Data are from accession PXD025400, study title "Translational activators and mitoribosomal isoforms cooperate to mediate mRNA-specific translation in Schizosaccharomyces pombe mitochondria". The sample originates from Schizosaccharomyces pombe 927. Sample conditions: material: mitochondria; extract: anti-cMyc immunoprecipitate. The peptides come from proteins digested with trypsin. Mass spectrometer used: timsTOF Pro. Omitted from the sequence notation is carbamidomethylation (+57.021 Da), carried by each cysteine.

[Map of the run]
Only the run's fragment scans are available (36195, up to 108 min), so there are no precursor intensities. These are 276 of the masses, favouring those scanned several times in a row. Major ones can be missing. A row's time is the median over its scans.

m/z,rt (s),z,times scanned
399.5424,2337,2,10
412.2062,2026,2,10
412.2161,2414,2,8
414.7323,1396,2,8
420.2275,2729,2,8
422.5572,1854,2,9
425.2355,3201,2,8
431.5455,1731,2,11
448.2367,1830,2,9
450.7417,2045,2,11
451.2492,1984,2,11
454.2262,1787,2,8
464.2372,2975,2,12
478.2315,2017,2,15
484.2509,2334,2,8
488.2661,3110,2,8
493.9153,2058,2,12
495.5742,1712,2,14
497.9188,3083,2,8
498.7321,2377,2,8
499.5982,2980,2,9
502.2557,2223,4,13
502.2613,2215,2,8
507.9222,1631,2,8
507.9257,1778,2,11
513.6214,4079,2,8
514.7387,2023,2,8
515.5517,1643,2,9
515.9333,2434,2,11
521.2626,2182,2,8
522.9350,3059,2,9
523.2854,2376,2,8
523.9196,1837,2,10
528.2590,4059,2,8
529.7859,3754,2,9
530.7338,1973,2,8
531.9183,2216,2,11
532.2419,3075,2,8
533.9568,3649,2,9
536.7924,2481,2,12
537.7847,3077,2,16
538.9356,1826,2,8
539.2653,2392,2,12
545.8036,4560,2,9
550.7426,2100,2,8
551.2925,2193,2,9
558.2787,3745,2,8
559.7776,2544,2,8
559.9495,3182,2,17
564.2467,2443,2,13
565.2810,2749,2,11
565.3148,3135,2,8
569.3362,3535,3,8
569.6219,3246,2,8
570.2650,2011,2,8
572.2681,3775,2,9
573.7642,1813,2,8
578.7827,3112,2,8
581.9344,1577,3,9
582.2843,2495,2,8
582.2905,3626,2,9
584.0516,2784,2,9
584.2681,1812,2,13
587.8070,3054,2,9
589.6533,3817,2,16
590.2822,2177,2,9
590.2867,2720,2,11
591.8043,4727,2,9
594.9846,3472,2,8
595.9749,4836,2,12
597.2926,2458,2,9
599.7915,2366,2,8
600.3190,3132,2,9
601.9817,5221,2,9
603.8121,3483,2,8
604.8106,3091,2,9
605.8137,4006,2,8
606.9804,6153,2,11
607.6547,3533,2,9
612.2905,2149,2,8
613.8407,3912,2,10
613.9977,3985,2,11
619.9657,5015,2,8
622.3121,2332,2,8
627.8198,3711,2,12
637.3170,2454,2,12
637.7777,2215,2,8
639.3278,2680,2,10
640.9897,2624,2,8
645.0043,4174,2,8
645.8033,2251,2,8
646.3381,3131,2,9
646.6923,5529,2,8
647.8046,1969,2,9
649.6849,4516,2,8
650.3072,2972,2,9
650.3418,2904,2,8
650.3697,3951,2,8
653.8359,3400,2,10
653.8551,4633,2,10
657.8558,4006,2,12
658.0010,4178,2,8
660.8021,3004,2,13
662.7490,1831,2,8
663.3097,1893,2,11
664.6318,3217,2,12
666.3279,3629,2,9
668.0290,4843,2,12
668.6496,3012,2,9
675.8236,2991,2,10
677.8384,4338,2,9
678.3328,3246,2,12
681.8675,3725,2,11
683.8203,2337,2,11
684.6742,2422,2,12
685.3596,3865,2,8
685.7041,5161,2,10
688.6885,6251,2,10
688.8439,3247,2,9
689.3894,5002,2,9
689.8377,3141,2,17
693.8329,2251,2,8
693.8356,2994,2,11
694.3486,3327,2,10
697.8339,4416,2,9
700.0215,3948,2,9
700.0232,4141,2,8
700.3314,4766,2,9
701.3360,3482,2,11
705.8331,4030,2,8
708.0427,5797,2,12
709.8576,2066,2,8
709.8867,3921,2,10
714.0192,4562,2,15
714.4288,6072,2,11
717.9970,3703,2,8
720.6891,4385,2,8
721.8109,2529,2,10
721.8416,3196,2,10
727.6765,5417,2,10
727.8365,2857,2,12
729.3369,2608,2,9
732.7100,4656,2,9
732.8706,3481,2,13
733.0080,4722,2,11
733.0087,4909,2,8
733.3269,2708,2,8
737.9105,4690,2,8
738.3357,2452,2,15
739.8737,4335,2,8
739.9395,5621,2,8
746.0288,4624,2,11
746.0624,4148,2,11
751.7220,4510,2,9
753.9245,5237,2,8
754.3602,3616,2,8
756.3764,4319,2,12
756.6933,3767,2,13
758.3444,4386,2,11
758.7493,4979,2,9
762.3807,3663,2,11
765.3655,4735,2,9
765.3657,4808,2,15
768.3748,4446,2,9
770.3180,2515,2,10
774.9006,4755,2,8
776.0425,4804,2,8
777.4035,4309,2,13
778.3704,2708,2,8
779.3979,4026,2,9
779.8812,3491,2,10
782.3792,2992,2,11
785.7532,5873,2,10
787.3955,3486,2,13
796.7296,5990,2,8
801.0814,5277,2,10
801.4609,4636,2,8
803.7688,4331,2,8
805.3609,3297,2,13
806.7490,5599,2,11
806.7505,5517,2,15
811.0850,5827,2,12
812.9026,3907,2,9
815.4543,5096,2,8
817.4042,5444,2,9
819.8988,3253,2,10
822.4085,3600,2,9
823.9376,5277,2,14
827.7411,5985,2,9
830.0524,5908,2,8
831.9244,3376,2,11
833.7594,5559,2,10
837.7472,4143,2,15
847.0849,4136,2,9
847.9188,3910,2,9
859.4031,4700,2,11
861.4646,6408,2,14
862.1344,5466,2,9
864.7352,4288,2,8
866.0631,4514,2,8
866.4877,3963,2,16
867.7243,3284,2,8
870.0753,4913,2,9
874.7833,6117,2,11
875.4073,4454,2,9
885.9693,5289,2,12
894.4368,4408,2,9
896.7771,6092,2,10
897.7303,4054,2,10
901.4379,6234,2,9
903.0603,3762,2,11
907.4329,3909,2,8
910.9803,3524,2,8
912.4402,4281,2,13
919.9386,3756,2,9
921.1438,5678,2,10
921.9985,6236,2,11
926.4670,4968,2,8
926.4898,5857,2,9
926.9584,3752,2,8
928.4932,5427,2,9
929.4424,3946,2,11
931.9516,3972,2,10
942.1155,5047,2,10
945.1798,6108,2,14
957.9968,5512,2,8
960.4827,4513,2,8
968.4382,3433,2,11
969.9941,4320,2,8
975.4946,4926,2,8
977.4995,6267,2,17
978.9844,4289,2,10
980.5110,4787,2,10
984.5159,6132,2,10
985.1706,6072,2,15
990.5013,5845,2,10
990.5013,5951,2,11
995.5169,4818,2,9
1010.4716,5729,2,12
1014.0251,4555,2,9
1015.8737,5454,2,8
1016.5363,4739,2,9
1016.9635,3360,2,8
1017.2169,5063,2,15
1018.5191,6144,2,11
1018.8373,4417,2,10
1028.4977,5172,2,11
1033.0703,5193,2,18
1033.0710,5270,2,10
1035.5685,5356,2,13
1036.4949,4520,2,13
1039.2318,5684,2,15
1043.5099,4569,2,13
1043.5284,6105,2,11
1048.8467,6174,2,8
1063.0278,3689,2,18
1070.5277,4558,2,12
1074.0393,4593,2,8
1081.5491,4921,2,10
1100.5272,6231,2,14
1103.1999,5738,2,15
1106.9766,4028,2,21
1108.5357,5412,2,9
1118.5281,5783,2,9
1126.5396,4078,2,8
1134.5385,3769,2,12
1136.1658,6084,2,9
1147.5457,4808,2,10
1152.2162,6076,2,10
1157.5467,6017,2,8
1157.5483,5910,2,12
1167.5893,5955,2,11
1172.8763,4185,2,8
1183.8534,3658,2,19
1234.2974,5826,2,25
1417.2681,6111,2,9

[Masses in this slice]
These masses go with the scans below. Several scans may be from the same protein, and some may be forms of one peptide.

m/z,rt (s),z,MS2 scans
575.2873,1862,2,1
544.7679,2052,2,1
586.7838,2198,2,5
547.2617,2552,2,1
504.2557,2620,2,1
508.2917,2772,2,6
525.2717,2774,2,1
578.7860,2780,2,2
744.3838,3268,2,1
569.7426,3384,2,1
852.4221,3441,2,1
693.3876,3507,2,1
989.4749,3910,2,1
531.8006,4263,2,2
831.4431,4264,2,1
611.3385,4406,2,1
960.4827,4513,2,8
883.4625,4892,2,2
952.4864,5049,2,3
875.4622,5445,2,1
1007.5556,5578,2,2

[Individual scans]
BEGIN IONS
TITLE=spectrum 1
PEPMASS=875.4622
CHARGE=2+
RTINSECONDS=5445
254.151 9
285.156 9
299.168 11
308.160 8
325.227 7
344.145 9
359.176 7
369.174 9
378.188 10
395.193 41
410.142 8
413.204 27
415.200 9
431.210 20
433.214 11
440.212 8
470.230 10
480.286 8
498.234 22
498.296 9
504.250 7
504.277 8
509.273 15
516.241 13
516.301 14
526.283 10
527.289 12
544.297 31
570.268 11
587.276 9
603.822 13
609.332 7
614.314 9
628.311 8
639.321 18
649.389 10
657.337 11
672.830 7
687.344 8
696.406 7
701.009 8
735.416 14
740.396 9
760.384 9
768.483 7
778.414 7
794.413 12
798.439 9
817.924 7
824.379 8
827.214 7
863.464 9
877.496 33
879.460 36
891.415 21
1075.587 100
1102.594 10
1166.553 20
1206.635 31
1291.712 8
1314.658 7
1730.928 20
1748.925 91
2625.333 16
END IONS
Matched peaks:
254.151 → PVG internal
413.204 → b4-H2O
431.210 → b4
433.214 → TSIM internal
516.301 → a5
526.283 → b5-H2O
544.297 → b5
603.822 → y11 2+
657.337 → b6-H2O
735.416 → y6
879.460 → y8
1075.587 → y10
1206.635 → y11
Hits:
1) ELTSIMPVGSSINVFR - 90%

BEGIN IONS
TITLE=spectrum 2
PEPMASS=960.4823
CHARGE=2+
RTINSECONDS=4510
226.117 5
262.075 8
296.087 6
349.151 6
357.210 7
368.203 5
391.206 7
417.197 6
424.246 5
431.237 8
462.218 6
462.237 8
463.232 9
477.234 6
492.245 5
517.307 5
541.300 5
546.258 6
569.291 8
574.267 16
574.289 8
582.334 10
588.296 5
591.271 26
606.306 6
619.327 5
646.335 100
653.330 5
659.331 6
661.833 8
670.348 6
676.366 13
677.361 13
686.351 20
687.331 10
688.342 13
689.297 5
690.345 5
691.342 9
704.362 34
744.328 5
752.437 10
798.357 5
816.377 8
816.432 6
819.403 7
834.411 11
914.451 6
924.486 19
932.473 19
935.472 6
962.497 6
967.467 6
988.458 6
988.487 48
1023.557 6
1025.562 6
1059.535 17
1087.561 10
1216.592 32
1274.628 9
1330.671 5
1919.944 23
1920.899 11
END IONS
Matched peaks:
226.117 → PQ internal
349.151 → AYN internal
462.237 → IAYN internal
477.234 → b4
582.334 → y5-CH4SO
591.271 → b5
646.335 → y5
676.366 → a6
686.351 → b6-H2O
687.331 → b6-NH3
704.362 → b6
752.437 → y7-CH4SO
816.377 → b7-NH3
924.486 → y9-CH4SO
932.473 → b8
988.487 → y9
1023.557 → y10-CH4SO
1087.561 → y10
1216.592 → y11
1274.628 → b12
1919.944 → p
Hits:
1) EIAYNIEVGDGIPQM[Oxidation]VR - 90%

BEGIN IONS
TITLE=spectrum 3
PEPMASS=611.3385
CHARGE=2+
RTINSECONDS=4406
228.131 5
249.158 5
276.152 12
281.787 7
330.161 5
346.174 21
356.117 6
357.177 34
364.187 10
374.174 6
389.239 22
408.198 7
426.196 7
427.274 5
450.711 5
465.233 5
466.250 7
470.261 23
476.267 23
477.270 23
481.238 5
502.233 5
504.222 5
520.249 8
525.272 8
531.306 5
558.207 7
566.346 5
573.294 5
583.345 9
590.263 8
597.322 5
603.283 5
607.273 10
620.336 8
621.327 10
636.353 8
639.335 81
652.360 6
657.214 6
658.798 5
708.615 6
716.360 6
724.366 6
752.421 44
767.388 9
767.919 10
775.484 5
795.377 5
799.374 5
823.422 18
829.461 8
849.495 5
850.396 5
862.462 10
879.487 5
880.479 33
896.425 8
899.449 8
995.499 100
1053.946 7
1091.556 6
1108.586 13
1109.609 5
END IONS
Matched peaks:
276.152 → y2
346.174 → IYS-H2O internal
357.177 → LDQ internal
364.187 → IYS internal
389.239 → y3
470.261 → b4
476.267 → y4
477.270 → IYSL internal
583.345 → b5
621.327 → y5-H2O
639.335 → y5
752.421 → y6
862.462 → y7-H2O
880.479 → y7
995.499 → y8
1091.556 → y9-NH3
1108.586 → y9
Hits:
1) LLDQIYSLEK - 99%

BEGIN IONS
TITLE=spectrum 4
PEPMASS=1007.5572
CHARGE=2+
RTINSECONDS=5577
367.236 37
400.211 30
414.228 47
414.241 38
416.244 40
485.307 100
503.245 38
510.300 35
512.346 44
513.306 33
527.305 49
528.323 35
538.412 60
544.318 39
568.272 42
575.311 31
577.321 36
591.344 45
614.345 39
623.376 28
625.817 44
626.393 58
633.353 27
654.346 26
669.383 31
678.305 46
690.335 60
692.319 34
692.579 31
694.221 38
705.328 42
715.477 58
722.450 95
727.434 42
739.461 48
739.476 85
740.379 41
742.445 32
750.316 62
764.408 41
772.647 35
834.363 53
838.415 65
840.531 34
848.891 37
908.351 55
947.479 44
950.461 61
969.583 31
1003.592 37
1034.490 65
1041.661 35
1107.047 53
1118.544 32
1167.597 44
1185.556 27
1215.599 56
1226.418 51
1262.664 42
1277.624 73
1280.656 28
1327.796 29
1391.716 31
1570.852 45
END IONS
Matched peaks:
414.241 → b4
513.306 → b5
626.393 → b6
690.335 → y6
722.450 → b7-NH3
739.476 → b7
840.531 → b8
947.479 → y9
Hits:
1) LVSNVLITGGLGSLPGMETR - 90%

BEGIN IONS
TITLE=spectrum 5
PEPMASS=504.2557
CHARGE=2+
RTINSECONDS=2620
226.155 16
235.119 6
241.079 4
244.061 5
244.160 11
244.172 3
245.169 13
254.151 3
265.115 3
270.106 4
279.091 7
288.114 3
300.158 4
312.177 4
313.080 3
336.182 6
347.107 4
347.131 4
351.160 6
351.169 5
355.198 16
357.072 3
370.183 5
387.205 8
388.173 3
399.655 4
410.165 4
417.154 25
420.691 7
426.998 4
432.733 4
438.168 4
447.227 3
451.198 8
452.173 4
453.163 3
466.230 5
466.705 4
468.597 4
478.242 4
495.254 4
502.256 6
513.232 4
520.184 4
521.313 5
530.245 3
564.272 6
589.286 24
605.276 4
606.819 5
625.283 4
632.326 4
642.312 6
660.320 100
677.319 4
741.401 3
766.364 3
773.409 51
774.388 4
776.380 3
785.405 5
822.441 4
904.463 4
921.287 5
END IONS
Matched peaks:
226.155 → y2-H2O
355.198 → y3-H2O
387.205 → y7 2+
495.254 → p-H2O 2+
502.256 → y4
589.286 → y5
642.312 → y6-H2O
660.320 → y6
773.409 → y7
Hits:
1) SFIASEEPK - 99%

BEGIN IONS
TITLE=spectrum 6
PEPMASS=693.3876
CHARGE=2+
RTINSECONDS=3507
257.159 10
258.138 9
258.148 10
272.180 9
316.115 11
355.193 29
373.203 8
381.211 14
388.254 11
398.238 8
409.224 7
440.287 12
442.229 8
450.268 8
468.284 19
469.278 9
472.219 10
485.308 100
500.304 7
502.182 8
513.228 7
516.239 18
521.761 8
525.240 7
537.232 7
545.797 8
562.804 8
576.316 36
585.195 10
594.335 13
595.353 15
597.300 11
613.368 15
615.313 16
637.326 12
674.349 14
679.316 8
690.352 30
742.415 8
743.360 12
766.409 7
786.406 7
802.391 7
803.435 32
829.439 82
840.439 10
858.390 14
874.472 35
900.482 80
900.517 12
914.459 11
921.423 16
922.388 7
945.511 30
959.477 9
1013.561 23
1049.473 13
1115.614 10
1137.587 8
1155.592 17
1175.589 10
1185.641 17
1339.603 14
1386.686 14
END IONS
Matched peaks:
257.159 → y2-H2O
258.148 → y2-NH3
355.193 → b4-H2O
373.203 → b4
388.254 → y3
442.229 → y8-NH3 2+
468.284 → b5-H2O
485.308 → y4
613.368 → y5
742.415 → y6
829.439 → y7
900.482 → y8
1013.561 → y9
1185.641 → y11
Hits:
1) SLATLASEQPIQK - 99%
Likely also present: LVNDAALNSLSNR [z=2] - y6 690.352, y7 803.435, y8 874.472, y9 945.511

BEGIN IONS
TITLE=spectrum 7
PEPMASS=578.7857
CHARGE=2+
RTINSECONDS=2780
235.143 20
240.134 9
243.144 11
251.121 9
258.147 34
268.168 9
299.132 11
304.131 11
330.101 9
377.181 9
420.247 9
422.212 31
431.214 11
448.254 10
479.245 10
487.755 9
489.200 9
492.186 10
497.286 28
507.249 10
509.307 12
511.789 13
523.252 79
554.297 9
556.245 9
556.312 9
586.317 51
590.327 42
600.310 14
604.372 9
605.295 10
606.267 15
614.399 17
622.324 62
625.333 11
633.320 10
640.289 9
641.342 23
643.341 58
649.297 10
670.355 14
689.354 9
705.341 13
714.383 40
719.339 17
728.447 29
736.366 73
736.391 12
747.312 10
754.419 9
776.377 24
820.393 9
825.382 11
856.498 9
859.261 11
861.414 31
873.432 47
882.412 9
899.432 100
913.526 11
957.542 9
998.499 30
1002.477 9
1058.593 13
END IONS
Matched peaks:
240.134 → b3-H2O
258.147 → b3
377.181 → VYN internal
422.212 → y4
523.252 → y5
605.295 → y6-NH3
622.324 → y6
719.339 → y7-NH3
736.366 → y7
882.412 → y8-NH3
899.432 → y8
998.499 → y9
Hits:
1) GTVYNVTMGSK - 99%

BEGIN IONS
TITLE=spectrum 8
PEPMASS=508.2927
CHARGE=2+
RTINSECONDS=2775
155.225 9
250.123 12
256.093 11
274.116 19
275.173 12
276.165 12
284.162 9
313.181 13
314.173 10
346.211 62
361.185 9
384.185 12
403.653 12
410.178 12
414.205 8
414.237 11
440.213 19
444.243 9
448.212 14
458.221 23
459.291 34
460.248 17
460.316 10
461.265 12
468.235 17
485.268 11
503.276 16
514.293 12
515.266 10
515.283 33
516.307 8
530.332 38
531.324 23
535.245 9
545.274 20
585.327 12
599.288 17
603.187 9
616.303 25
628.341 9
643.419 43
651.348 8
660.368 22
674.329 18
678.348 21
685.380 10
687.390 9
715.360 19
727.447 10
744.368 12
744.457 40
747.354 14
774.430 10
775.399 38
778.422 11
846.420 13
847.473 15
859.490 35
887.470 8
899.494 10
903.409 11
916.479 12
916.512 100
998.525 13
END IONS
Matched peaks:
275.173 → y2
346.211 → y3
459.291 → y4
530.332 → y5
643.419 → y6
727.447 → y7-NH3
744.457 → y7
859.490 → y8
899.494 → y9-NH3
916.512 → y9
Hits:
1) VGDTLAIAQK - 99%

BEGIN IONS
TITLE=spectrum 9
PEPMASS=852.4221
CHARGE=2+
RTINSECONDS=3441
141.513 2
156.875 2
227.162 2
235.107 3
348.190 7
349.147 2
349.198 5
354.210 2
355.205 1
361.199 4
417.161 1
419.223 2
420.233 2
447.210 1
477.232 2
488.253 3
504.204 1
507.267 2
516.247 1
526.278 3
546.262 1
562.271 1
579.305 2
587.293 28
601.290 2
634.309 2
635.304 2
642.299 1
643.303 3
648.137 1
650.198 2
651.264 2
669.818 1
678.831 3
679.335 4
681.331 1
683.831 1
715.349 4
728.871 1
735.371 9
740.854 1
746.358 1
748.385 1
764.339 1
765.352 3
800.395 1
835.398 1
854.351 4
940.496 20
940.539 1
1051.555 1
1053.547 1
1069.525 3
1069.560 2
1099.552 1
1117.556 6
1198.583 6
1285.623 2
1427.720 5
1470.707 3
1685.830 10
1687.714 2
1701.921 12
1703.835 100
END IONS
Against scan 5, this peptide measures about 696.33 Da heavier. Shifted by that mass, divided by the ion's charge: scan 5's y4 to 1198.583 (y9 here), y5 to 1285.623 (y10 here), y7 2+ to 735.371 (y12 2+ here).
Matched peaks:
235.107 → b2
348.190 → b3
354.210 → PKQ internal
361.199 → y2
417.161 → ASEE internal
419.223 → b4
488.253 → b5-H2O
526.278 → y8-H2O 2+
587.293 → y4
634.309 → y10-H2O 2+
635.304 → b6
643.303 → y10 2+
669.818 → y11-H2O 2+
678.831 → y11 2+
679.335 → y11 2+ 13C
715.349 → y5
735.371 → y12 2+
764.339 → b7
765.352 → b13 2+
800.395 → y13-NH3 2+
940.496 → y7
1069.525 → y8
1099.552 → b10-H2O
1117.556 → b10
1198.583 → y9
1285.623 → y10
1703.835 → p
Hits:
1) SFIASEEPKQPEWR - 99%

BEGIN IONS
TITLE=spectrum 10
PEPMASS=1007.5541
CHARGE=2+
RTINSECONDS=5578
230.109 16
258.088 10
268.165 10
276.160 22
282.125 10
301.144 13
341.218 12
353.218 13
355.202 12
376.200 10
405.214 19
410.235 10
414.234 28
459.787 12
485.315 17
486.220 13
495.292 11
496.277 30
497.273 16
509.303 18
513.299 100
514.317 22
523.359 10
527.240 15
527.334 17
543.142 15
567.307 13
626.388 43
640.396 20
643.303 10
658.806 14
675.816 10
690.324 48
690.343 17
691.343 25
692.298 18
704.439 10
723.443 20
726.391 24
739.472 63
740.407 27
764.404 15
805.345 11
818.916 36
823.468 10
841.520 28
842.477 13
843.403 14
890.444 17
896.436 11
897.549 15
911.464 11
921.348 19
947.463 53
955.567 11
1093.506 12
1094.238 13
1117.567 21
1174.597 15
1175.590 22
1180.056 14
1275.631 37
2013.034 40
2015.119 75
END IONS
The same precursor as scan 4 and at about the same time. The peaks in common include scan 4's b4, b5, b6, b7, y6 and y9.
Matched peaks:
268.165 → LPG internal
405.214 → y3
414.234 → b4
495.292 → b5-H2O
496.277 → b5-NH3
513.299 → b5
626.388 → b6
690.324 → y6
739.472 → b7
890.444 → y8
897.549 → b9
947.463 → y9
1117.567 → y11
1174.597 → y12
1275.631 → y13
Hits:
1) LVSNVLITGGLGSLPGMETR - 99%

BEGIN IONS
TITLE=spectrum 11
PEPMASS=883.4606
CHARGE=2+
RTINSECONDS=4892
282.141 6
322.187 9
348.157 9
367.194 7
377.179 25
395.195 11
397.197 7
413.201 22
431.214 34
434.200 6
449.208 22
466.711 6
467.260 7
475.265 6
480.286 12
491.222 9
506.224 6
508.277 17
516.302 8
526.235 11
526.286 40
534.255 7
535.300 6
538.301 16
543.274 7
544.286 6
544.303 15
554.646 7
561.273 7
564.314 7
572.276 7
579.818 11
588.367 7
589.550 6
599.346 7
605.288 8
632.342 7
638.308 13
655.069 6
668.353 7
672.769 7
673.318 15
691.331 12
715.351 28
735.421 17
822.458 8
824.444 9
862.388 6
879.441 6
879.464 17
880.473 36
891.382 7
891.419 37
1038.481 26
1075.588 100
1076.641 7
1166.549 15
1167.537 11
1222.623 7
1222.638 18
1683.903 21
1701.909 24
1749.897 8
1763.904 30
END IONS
Relative to scan 1, the neutral mass is about 16.00 Da heavier. The peaks in common include scan 1's b4, b5, y6, y8 and y10. Moved by the same mass: that scan's y11 to 1222.623.
Matched peaks:
322.187 → y2
348.157 → SIM[Oxidation] internal
413.201 → b4-H2O
431.214 → b4
449.208 → TSIM[Oxidation] internal
516.302 → a5
526.286 → b5-H2O
535.300 → y4
538.301 → y10 2+
544.303 → b5
668.353 → y12 2+
673.318 → b6-H2O
691.331 → b6
735.421 → y6
822.458 → y7
879.464 → y8
880.473 → b9-CH4SO
1075.588 → y10
1222.623 → y11
Hits:
1) ELTSIM[Oxidation]PVGSSINVFR - 99%

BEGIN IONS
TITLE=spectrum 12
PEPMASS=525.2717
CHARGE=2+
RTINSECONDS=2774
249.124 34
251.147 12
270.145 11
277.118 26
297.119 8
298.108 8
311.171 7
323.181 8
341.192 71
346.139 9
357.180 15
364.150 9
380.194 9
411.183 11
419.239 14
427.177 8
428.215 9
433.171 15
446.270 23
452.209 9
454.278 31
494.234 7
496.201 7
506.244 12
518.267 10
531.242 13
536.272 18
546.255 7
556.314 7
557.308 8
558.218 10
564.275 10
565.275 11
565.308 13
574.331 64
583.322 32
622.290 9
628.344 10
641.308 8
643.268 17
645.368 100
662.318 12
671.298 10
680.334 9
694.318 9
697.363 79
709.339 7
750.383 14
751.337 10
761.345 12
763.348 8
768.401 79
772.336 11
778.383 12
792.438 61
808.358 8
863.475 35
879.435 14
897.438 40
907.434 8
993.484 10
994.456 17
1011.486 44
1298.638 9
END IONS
Matched peaks:
446.270 → y4
557.308 → y5-NH3
574.331 → y5
628.344 → y6-NH3
645.368 → y6
792.438 → y7
863.475 → y8
Hits:
1) GEAFAQSIAR - 99%

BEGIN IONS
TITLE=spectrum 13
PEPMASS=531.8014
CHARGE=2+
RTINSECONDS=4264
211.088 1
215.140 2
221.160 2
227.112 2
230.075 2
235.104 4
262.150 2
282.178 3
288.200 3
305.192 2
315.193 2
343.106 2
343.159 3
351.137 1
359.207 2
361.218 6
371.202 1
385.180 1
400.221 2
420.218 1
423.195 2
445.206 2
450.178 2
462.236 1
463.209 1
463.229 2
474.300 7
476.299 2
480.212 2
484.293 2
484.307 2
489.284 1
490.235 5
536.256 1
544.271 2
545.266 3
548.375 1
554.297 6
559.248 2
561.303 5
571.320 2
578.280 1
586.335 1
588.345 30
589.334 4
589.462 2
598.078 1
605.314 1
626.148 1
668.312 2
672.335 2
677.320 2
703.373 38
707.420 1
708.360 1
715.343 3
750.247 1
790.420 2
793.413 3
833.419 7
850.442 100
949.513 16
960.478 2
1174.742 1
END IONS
Matched peaks:
230.075 → DN internal
262.150 → y2
343.159 → DNL internal
361.218 → y3
474.300 → y4
571.320 → y5-NH3
588.345 → y5
703.373 → y6
833.419 → y7-NH3
850.442 → y7
949.513 → y8
Hits:
1) LVFDNLVSR - 99%

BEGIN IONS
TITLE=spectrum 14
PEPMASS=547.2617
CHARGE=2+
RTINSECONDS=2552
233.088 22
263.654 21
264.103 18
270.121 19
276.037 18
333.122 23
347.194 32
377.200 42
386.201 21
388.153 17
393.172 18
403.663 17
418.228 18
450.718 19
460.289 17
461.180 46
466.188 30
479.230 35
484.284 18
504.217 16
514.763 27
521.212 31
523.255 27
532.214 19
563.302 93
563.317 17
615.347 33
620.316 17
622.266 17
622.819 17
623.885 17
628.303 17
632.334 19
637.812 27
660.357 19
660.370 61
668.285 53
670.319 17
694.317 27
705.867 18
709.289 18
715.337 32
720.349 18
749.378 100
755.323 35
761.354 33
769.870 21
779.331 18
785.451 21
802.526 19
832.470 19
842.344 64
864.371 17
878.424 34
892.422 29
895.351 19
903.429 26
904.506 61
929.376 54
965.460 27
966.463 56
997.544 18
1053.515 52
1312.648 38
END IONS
Matched peaks:
377.200 → y3
563.302 → y5
749.378 → y6
878.424 → y7
965.460 → y8
Hits:
1) GASEWSVTEK - 99%

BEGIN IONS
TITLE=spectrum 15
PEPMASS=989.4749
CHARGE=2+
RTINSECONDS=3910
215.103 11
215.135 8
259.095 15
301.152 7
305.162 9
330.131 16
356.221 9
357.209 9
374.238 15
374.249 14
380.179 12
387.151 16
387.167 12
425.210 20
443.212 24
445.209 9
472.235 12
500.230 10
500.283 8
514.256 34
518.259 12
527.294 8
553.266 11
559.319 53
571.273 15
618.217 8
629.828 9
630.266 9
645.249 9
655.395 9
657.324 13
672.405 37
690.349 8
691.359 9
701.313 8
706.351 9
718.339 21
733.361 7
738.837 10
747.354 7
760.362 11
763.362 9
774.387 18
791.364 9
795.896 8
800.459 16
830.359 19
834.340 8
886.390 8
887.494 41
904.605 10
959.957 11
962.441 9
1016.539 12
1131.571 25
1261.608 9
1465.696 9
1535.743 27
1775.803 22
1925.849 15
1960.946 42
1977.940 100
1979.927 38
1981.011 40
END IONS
Matched peaks:
330.131 → EEA internal
357.209 → y3-NH3
374.238 → y3
387.151 → EEAG internal
425.210 → b4-H2O
443.212 → b4
514.256 → b5
553.266 → b6-H2O
559.319 → y5
571.273 → b6
672.405 → y6
690.349 → a7
718.339 → b7
800.459 → y7
887.494 → y8
1016.539 → y9
1131.571 → y10
1535.743 → y14
1775.803 → y16-H2O
1977.940 → p
Hits:
1) ALEEAGFEDESQLNAQVK - 99%

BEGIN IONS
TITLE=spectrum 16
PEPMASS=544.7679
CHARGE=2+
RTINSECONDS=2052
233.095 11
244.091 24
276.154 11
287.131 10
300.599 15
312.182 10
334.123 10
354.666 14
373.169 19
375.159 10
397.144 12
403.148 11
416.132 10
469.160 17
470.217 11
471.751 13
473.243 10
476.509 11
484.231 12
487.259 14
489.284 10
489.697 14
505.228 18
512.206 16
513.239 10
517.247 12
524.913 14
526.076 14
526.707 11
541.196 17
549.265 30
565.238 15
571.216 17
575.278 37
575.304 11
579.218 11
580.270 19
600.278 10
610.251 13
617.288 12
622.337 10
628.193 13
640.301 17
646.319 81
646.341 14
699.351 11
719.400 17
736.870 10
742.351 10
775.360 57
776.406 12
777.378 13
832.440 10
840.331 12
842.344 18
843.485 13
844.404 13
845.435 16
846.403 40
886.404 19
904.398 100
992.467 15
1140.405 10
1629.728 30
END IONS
Matched peaks:
287.131 → y2-NH3
575.278 → y5
646.319 → y6
775.360 → y7
886.404 → y8-H2O
904.398 → y8
Hits:
1) AIEEAAEAER - 85%

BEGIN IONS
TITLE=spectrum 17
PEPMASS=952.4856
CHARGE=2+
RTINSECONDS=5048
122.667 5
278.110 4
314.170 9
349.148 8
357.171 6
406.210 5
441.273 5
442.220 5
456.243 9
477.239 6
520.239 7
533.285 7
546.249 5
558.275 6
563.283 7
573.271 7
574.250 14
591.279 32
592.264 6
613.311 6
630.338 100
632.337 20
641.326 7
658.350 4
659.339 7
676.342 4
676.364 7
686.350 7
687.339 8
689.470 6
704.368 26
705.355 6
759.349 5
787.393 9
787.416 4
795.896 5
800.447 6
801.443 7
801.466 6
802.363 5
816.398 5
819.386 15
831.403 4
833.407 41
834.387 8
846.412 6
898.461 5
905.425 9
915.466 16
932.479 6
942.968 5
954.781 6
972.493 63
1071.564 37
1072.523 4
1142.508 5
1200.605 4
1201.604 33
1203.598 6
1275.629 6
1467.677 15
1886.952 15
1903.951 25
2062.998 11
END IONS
Relative to scan 2, the neutral mass is about 15.99 Da lighter. Recurring here: scan 2's b4, b5, b6 and b8. Moved by the same mass: scan 2's y5 to 630.338, y9 to 972.493, y10 to 1071.564, y11 to 1200.605.
Matched peaks:
314.170 → b3
456.243 → NIEV internal
477.239 → b4
520.239 → YNIE internal
533.285 → y4
563.283 → a5
573.271 → b5-H2O
574.250 → b5-NH3
591.279 → b5
613.311 → y5-NH3
630.338 → y5
676.364 → a6
686.350 → b6-H2O
687.339 → b6-NH3
704.368 → b6
705.355 → y13-H2O 2+
787.393 → y14-NH3 2+
795.896 → y14 2+
800.447 → y7
831.403 → y15 2+
833.407 → b7
898.461 → y8-NH3
915.466 → y8
932.479 → b8
972.493 → y9
1071.564 → y10
1200.605 → y11
1903.951 → p
Hits:
1) EIAYNIEVGDGIPQMVR - 99%

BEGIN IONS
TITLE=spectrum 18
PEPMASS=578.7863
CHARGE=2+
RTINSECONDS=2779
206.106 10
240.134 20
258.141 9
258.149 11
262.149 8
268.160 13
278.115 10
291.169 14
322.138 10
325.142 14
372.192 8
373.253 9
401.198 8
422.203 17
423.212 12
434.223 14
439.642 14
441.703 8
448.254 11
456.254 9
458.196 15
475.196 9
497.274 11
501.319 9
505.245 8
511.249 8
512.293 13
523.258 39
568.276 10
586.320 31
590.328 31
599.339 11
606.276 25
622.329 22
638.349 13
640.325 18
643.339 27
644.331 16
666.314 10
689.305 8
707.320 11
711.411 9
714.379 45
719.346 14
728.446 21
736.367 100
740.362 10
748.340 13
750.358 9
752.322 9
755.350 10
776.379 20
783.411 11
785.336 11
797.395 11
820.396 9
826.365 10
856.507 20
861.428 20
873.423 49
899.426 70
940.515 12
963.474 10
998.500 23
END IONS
Same precursor as scan 7 and at about the same time. Recurring here: that scan's b3, y4, y5, y6, y7, y8 and y9.
Matched peaks:
240.134 → b3-H2O
258.149 → b3
291.169 → y3
422.203 → y4
441.703 → y8-NH3 2+
505.245 → y5-H2O
523.258 → y5
622.329 → y6
719.346 → y7-NH3
736.367 → y7
899.426 → y8
998.500 → y9
Hits:
1) GTVYNVTMGSK - 99%

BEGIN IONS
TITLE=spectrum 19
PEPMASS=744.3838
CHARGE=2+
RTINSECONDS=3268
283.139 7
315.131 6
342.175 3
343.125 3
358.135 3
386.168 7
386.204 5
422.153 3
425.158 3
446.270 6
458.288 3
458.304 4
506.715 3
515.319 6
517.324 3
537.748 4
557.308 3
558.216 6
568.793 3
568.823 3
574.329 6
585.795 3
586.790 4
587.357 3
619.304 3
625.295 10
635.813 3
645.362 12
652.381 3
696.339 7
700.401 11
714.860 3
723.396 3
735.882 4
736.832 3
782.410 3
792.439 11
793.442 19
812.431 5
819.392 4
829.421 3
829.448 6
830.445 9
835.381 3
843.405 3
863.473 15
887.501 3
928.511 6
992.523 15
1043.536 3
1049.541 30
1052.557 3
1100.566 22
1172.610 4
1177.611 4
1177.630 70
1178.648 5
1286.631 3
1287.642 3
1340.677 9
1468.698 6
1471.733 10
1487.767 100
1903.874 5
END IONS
Compared with scan 12, this peptide measures about 438.22 Da heavier. Recurring here: scan 12's y4, y5, y6, y7 and y8.
Matched peaks:
283.139 → a2
386.204 → KGEA internal
446.270 → y4
557.308 → y5-NH3
574.329 → y5
625.295 → b5
645.362 → y6
696.339 → b6
735.882 → p-NH3 2+
792.439 → y7
843.405 → b7
863.473 → y8
992.523 → y9
1049.541 → y10
1177.630 → y11
1340.677 → y12
1487.767 → p
Hits:
1) FYKGEAFAQSIAR - 99%

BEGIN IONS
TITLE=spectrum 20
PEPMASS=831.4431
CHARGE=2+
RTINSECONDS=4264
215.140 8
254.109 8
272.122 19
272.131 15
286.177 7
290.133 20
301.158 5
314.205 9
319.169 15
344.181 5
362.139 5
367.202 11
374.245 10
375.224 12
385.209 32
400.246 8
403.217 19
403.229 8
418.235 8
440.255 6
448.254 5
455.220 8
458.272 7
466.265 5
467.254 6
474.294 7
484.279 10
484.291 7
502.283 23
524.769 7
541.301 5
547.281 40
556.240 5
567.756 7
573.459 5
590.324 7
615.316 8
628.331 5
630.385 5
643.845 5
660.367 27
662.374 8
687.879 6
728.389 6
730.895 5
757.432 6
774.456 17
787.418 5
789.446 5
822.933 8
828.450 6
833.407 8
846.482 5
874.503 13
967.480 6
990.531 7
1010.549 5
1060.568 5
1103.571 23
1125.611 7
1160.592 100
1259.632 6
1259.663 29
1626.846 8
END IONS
Matched peaks:
215.140 → TL internal
272.122 → b3-H2O
290.133 → b3
301.158 → y3-H2O
314.205 → TLV internal
319.169 → y3
375.224 → a4
385.209 → b4-H2O
403.217 → b4
418.235 → y4
474.294 → a5
484.279 → b5-H2O
502.283 → b5
541.301 → b6-H2O
547.281 → y5
660.367 → y6
728.389 → y14-H2O 2+
822.933 → p-NH3 2+
874.503 → y8
1103.571 → y10
1160.592 → y11
1259.663 → y12
Hits:
1) TSTLVGNDTLIEVGSR - 99%

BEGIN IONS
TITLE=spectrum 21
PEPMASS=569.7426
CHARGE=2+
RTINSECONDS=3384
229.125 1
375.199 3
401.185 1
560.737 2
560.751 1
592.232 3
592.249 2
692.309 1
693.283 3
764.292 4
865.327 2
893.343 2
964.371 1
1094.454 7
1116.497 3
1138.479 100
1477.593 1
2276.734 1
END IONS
Matched peaks:
229.125 → y2-NH3
560.737 → p-H2O 2+
865.327 → a8
893.343 → b8
964.371 → b9
1138.479 → p
Hits:
1) DQSEDNFGAR - 30%

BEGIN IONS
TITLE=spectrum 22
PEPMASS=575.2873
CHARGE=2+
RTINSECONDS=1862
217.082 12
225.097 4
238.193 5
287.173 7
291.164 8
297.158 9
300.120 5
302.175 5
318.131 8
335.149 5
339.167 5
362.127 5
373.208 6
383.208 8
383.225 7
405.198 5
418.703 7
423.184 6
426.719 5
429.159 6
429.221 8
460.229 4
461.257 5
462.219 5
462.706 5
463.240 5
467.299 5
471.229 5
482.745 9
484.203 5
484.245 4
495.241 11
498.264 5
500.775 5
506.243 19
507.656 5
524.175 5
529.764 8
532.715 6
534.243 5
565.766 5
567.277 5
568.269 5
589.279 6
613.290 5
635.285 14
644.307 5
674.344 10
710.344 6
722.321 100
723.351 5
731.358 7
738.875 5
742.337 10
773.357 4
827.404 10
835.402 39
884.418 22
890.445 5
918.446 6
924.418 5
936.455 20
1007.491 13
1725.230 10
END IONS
Matched peaks:
217.082 → SE internal
297.158 → b4-H2O
300.120 → SET-H2O internal
318.131 → SET internal
373.208 → ATIS internal
405.198 → y3
495.241 → y9-H2O 2+
506.243 → y4
635.285 → y5
722.321 → y6
835.402 → y7
918.446 → y8-H2O
936.455 → y8
1007.491 → y9
Hits:
1) AAATISETEEK - 99%

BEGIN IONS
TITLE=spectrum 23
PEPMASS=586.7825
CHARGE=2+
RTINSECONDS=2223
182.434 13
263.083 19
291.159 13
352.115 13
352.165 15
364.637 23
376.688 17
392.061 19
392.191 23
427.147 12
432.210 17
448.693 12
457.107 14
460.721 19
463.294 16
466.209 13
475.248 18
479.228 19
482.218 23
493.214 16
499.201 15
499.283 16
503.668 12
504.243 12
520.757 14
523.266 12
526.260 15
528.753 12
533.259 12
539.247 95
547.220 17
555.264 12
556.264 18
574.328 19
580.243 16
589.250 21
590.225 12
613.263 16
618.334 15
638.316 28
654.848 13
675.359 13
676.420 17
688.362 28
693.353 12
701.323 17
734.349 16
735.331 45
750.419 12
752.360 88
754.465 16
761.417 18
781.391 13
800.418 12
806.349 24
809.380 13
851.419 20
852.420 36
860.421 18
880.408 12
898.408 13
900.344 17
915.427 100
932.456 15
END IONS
Relative to scan 18, the neutral mass is about 15.99 Da heavier. Shifted by that mass: scan 18's y5 to 539.247, y6 to 638.316, y7 to 752.360, y8 to 915.427.
Matched peaks:
376.688 → y7 2+
475.248 → y5-CH4SO
539.247 → y5
638.316 → y6
688.362 → y7-CH4SO
734.349 → y7-H2O
735.331 → y7-NH3
752.360 → y7
851.419 → y8-CH4SO
898.408 → y8-NH3
915.427 → y8
Hits:
1) GTVYNVTM[Oxidation]GSK - 90%

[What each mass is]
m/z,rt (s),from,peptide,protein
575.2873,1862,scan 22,AAATISETEEK,dap1
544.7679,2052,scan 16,AIEEAAEAER,arp5
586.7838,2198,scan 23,GTVYNVTM[Oxidation]GSK,dap1
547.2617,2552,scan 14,GASEWSVTEK,arp5
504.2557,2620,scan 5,SFIASEEPK,dap1
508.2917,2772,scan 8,VGDTLAIAQK,erg6
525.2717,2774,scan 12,GEAFAQSIAR,erg6
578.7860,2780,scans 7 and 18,GTVYNVTMGSK,dap1
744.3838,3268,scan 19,FYKGEAFAQSIAR,erg6
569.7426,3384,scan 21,DQSEDNFGAR (only a guess),"arp5, if the peptide is right"
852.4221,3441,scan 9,SFIASEEPKQPEWR,dap1
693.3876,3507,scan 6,SLATLASEQPIQK,arp5
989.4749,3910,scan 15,ALEEAGFEDESQLNAQVK,arp5
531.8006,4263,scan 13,LVFDNLVSR,arp5
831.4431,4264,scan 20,TSTLVGNDTLIEVGSR,arp5
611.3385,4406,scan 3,LLDQIYSLEK,arp5
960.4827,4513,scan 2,EIAYNIEVGDGIPQM[Oxidation]VR,erg6
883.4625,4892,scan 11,ELTSIM[Oxidation]PVGSSINVFR,arp5
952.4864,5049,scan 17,EIAYNIEVGDGIPQMVR,erg6
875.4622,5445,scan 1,ELTSIMPVGSSINVFR,arp5
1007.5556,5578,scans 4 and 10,LVSNVLITGGLGSLPGMETR,arp5

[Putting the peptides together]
- Scans 1, 3, 4, 6, 10, 11, 13, 14, 15, 16 and 20: 9 peptides of Actin-like protein arp5 (arp5, Q9Y7X8). These scans cover residues 48-56, 65-80, 331-348, 421-430, 484-496, 533-542, 634-653, 657-672 and 683-692 of its 721 residues. Scan 21 may belong here too.
- Scans 2, 8, 12, 17 and 19: 4 peptides of Sterol 24-C-methyltransferase erg6 (erg6, O14321). These scans cover residues 99-111, 245-261 and 343-352 of its 378 residues.
- Scans 5, 7, 9, 18, 22 and 23: 4 peptides of Cytochrome P450 regulator dap1 (dap1, O13995). These scans cover residues 28-41, 65-75 and 152-162 of its 166 residues.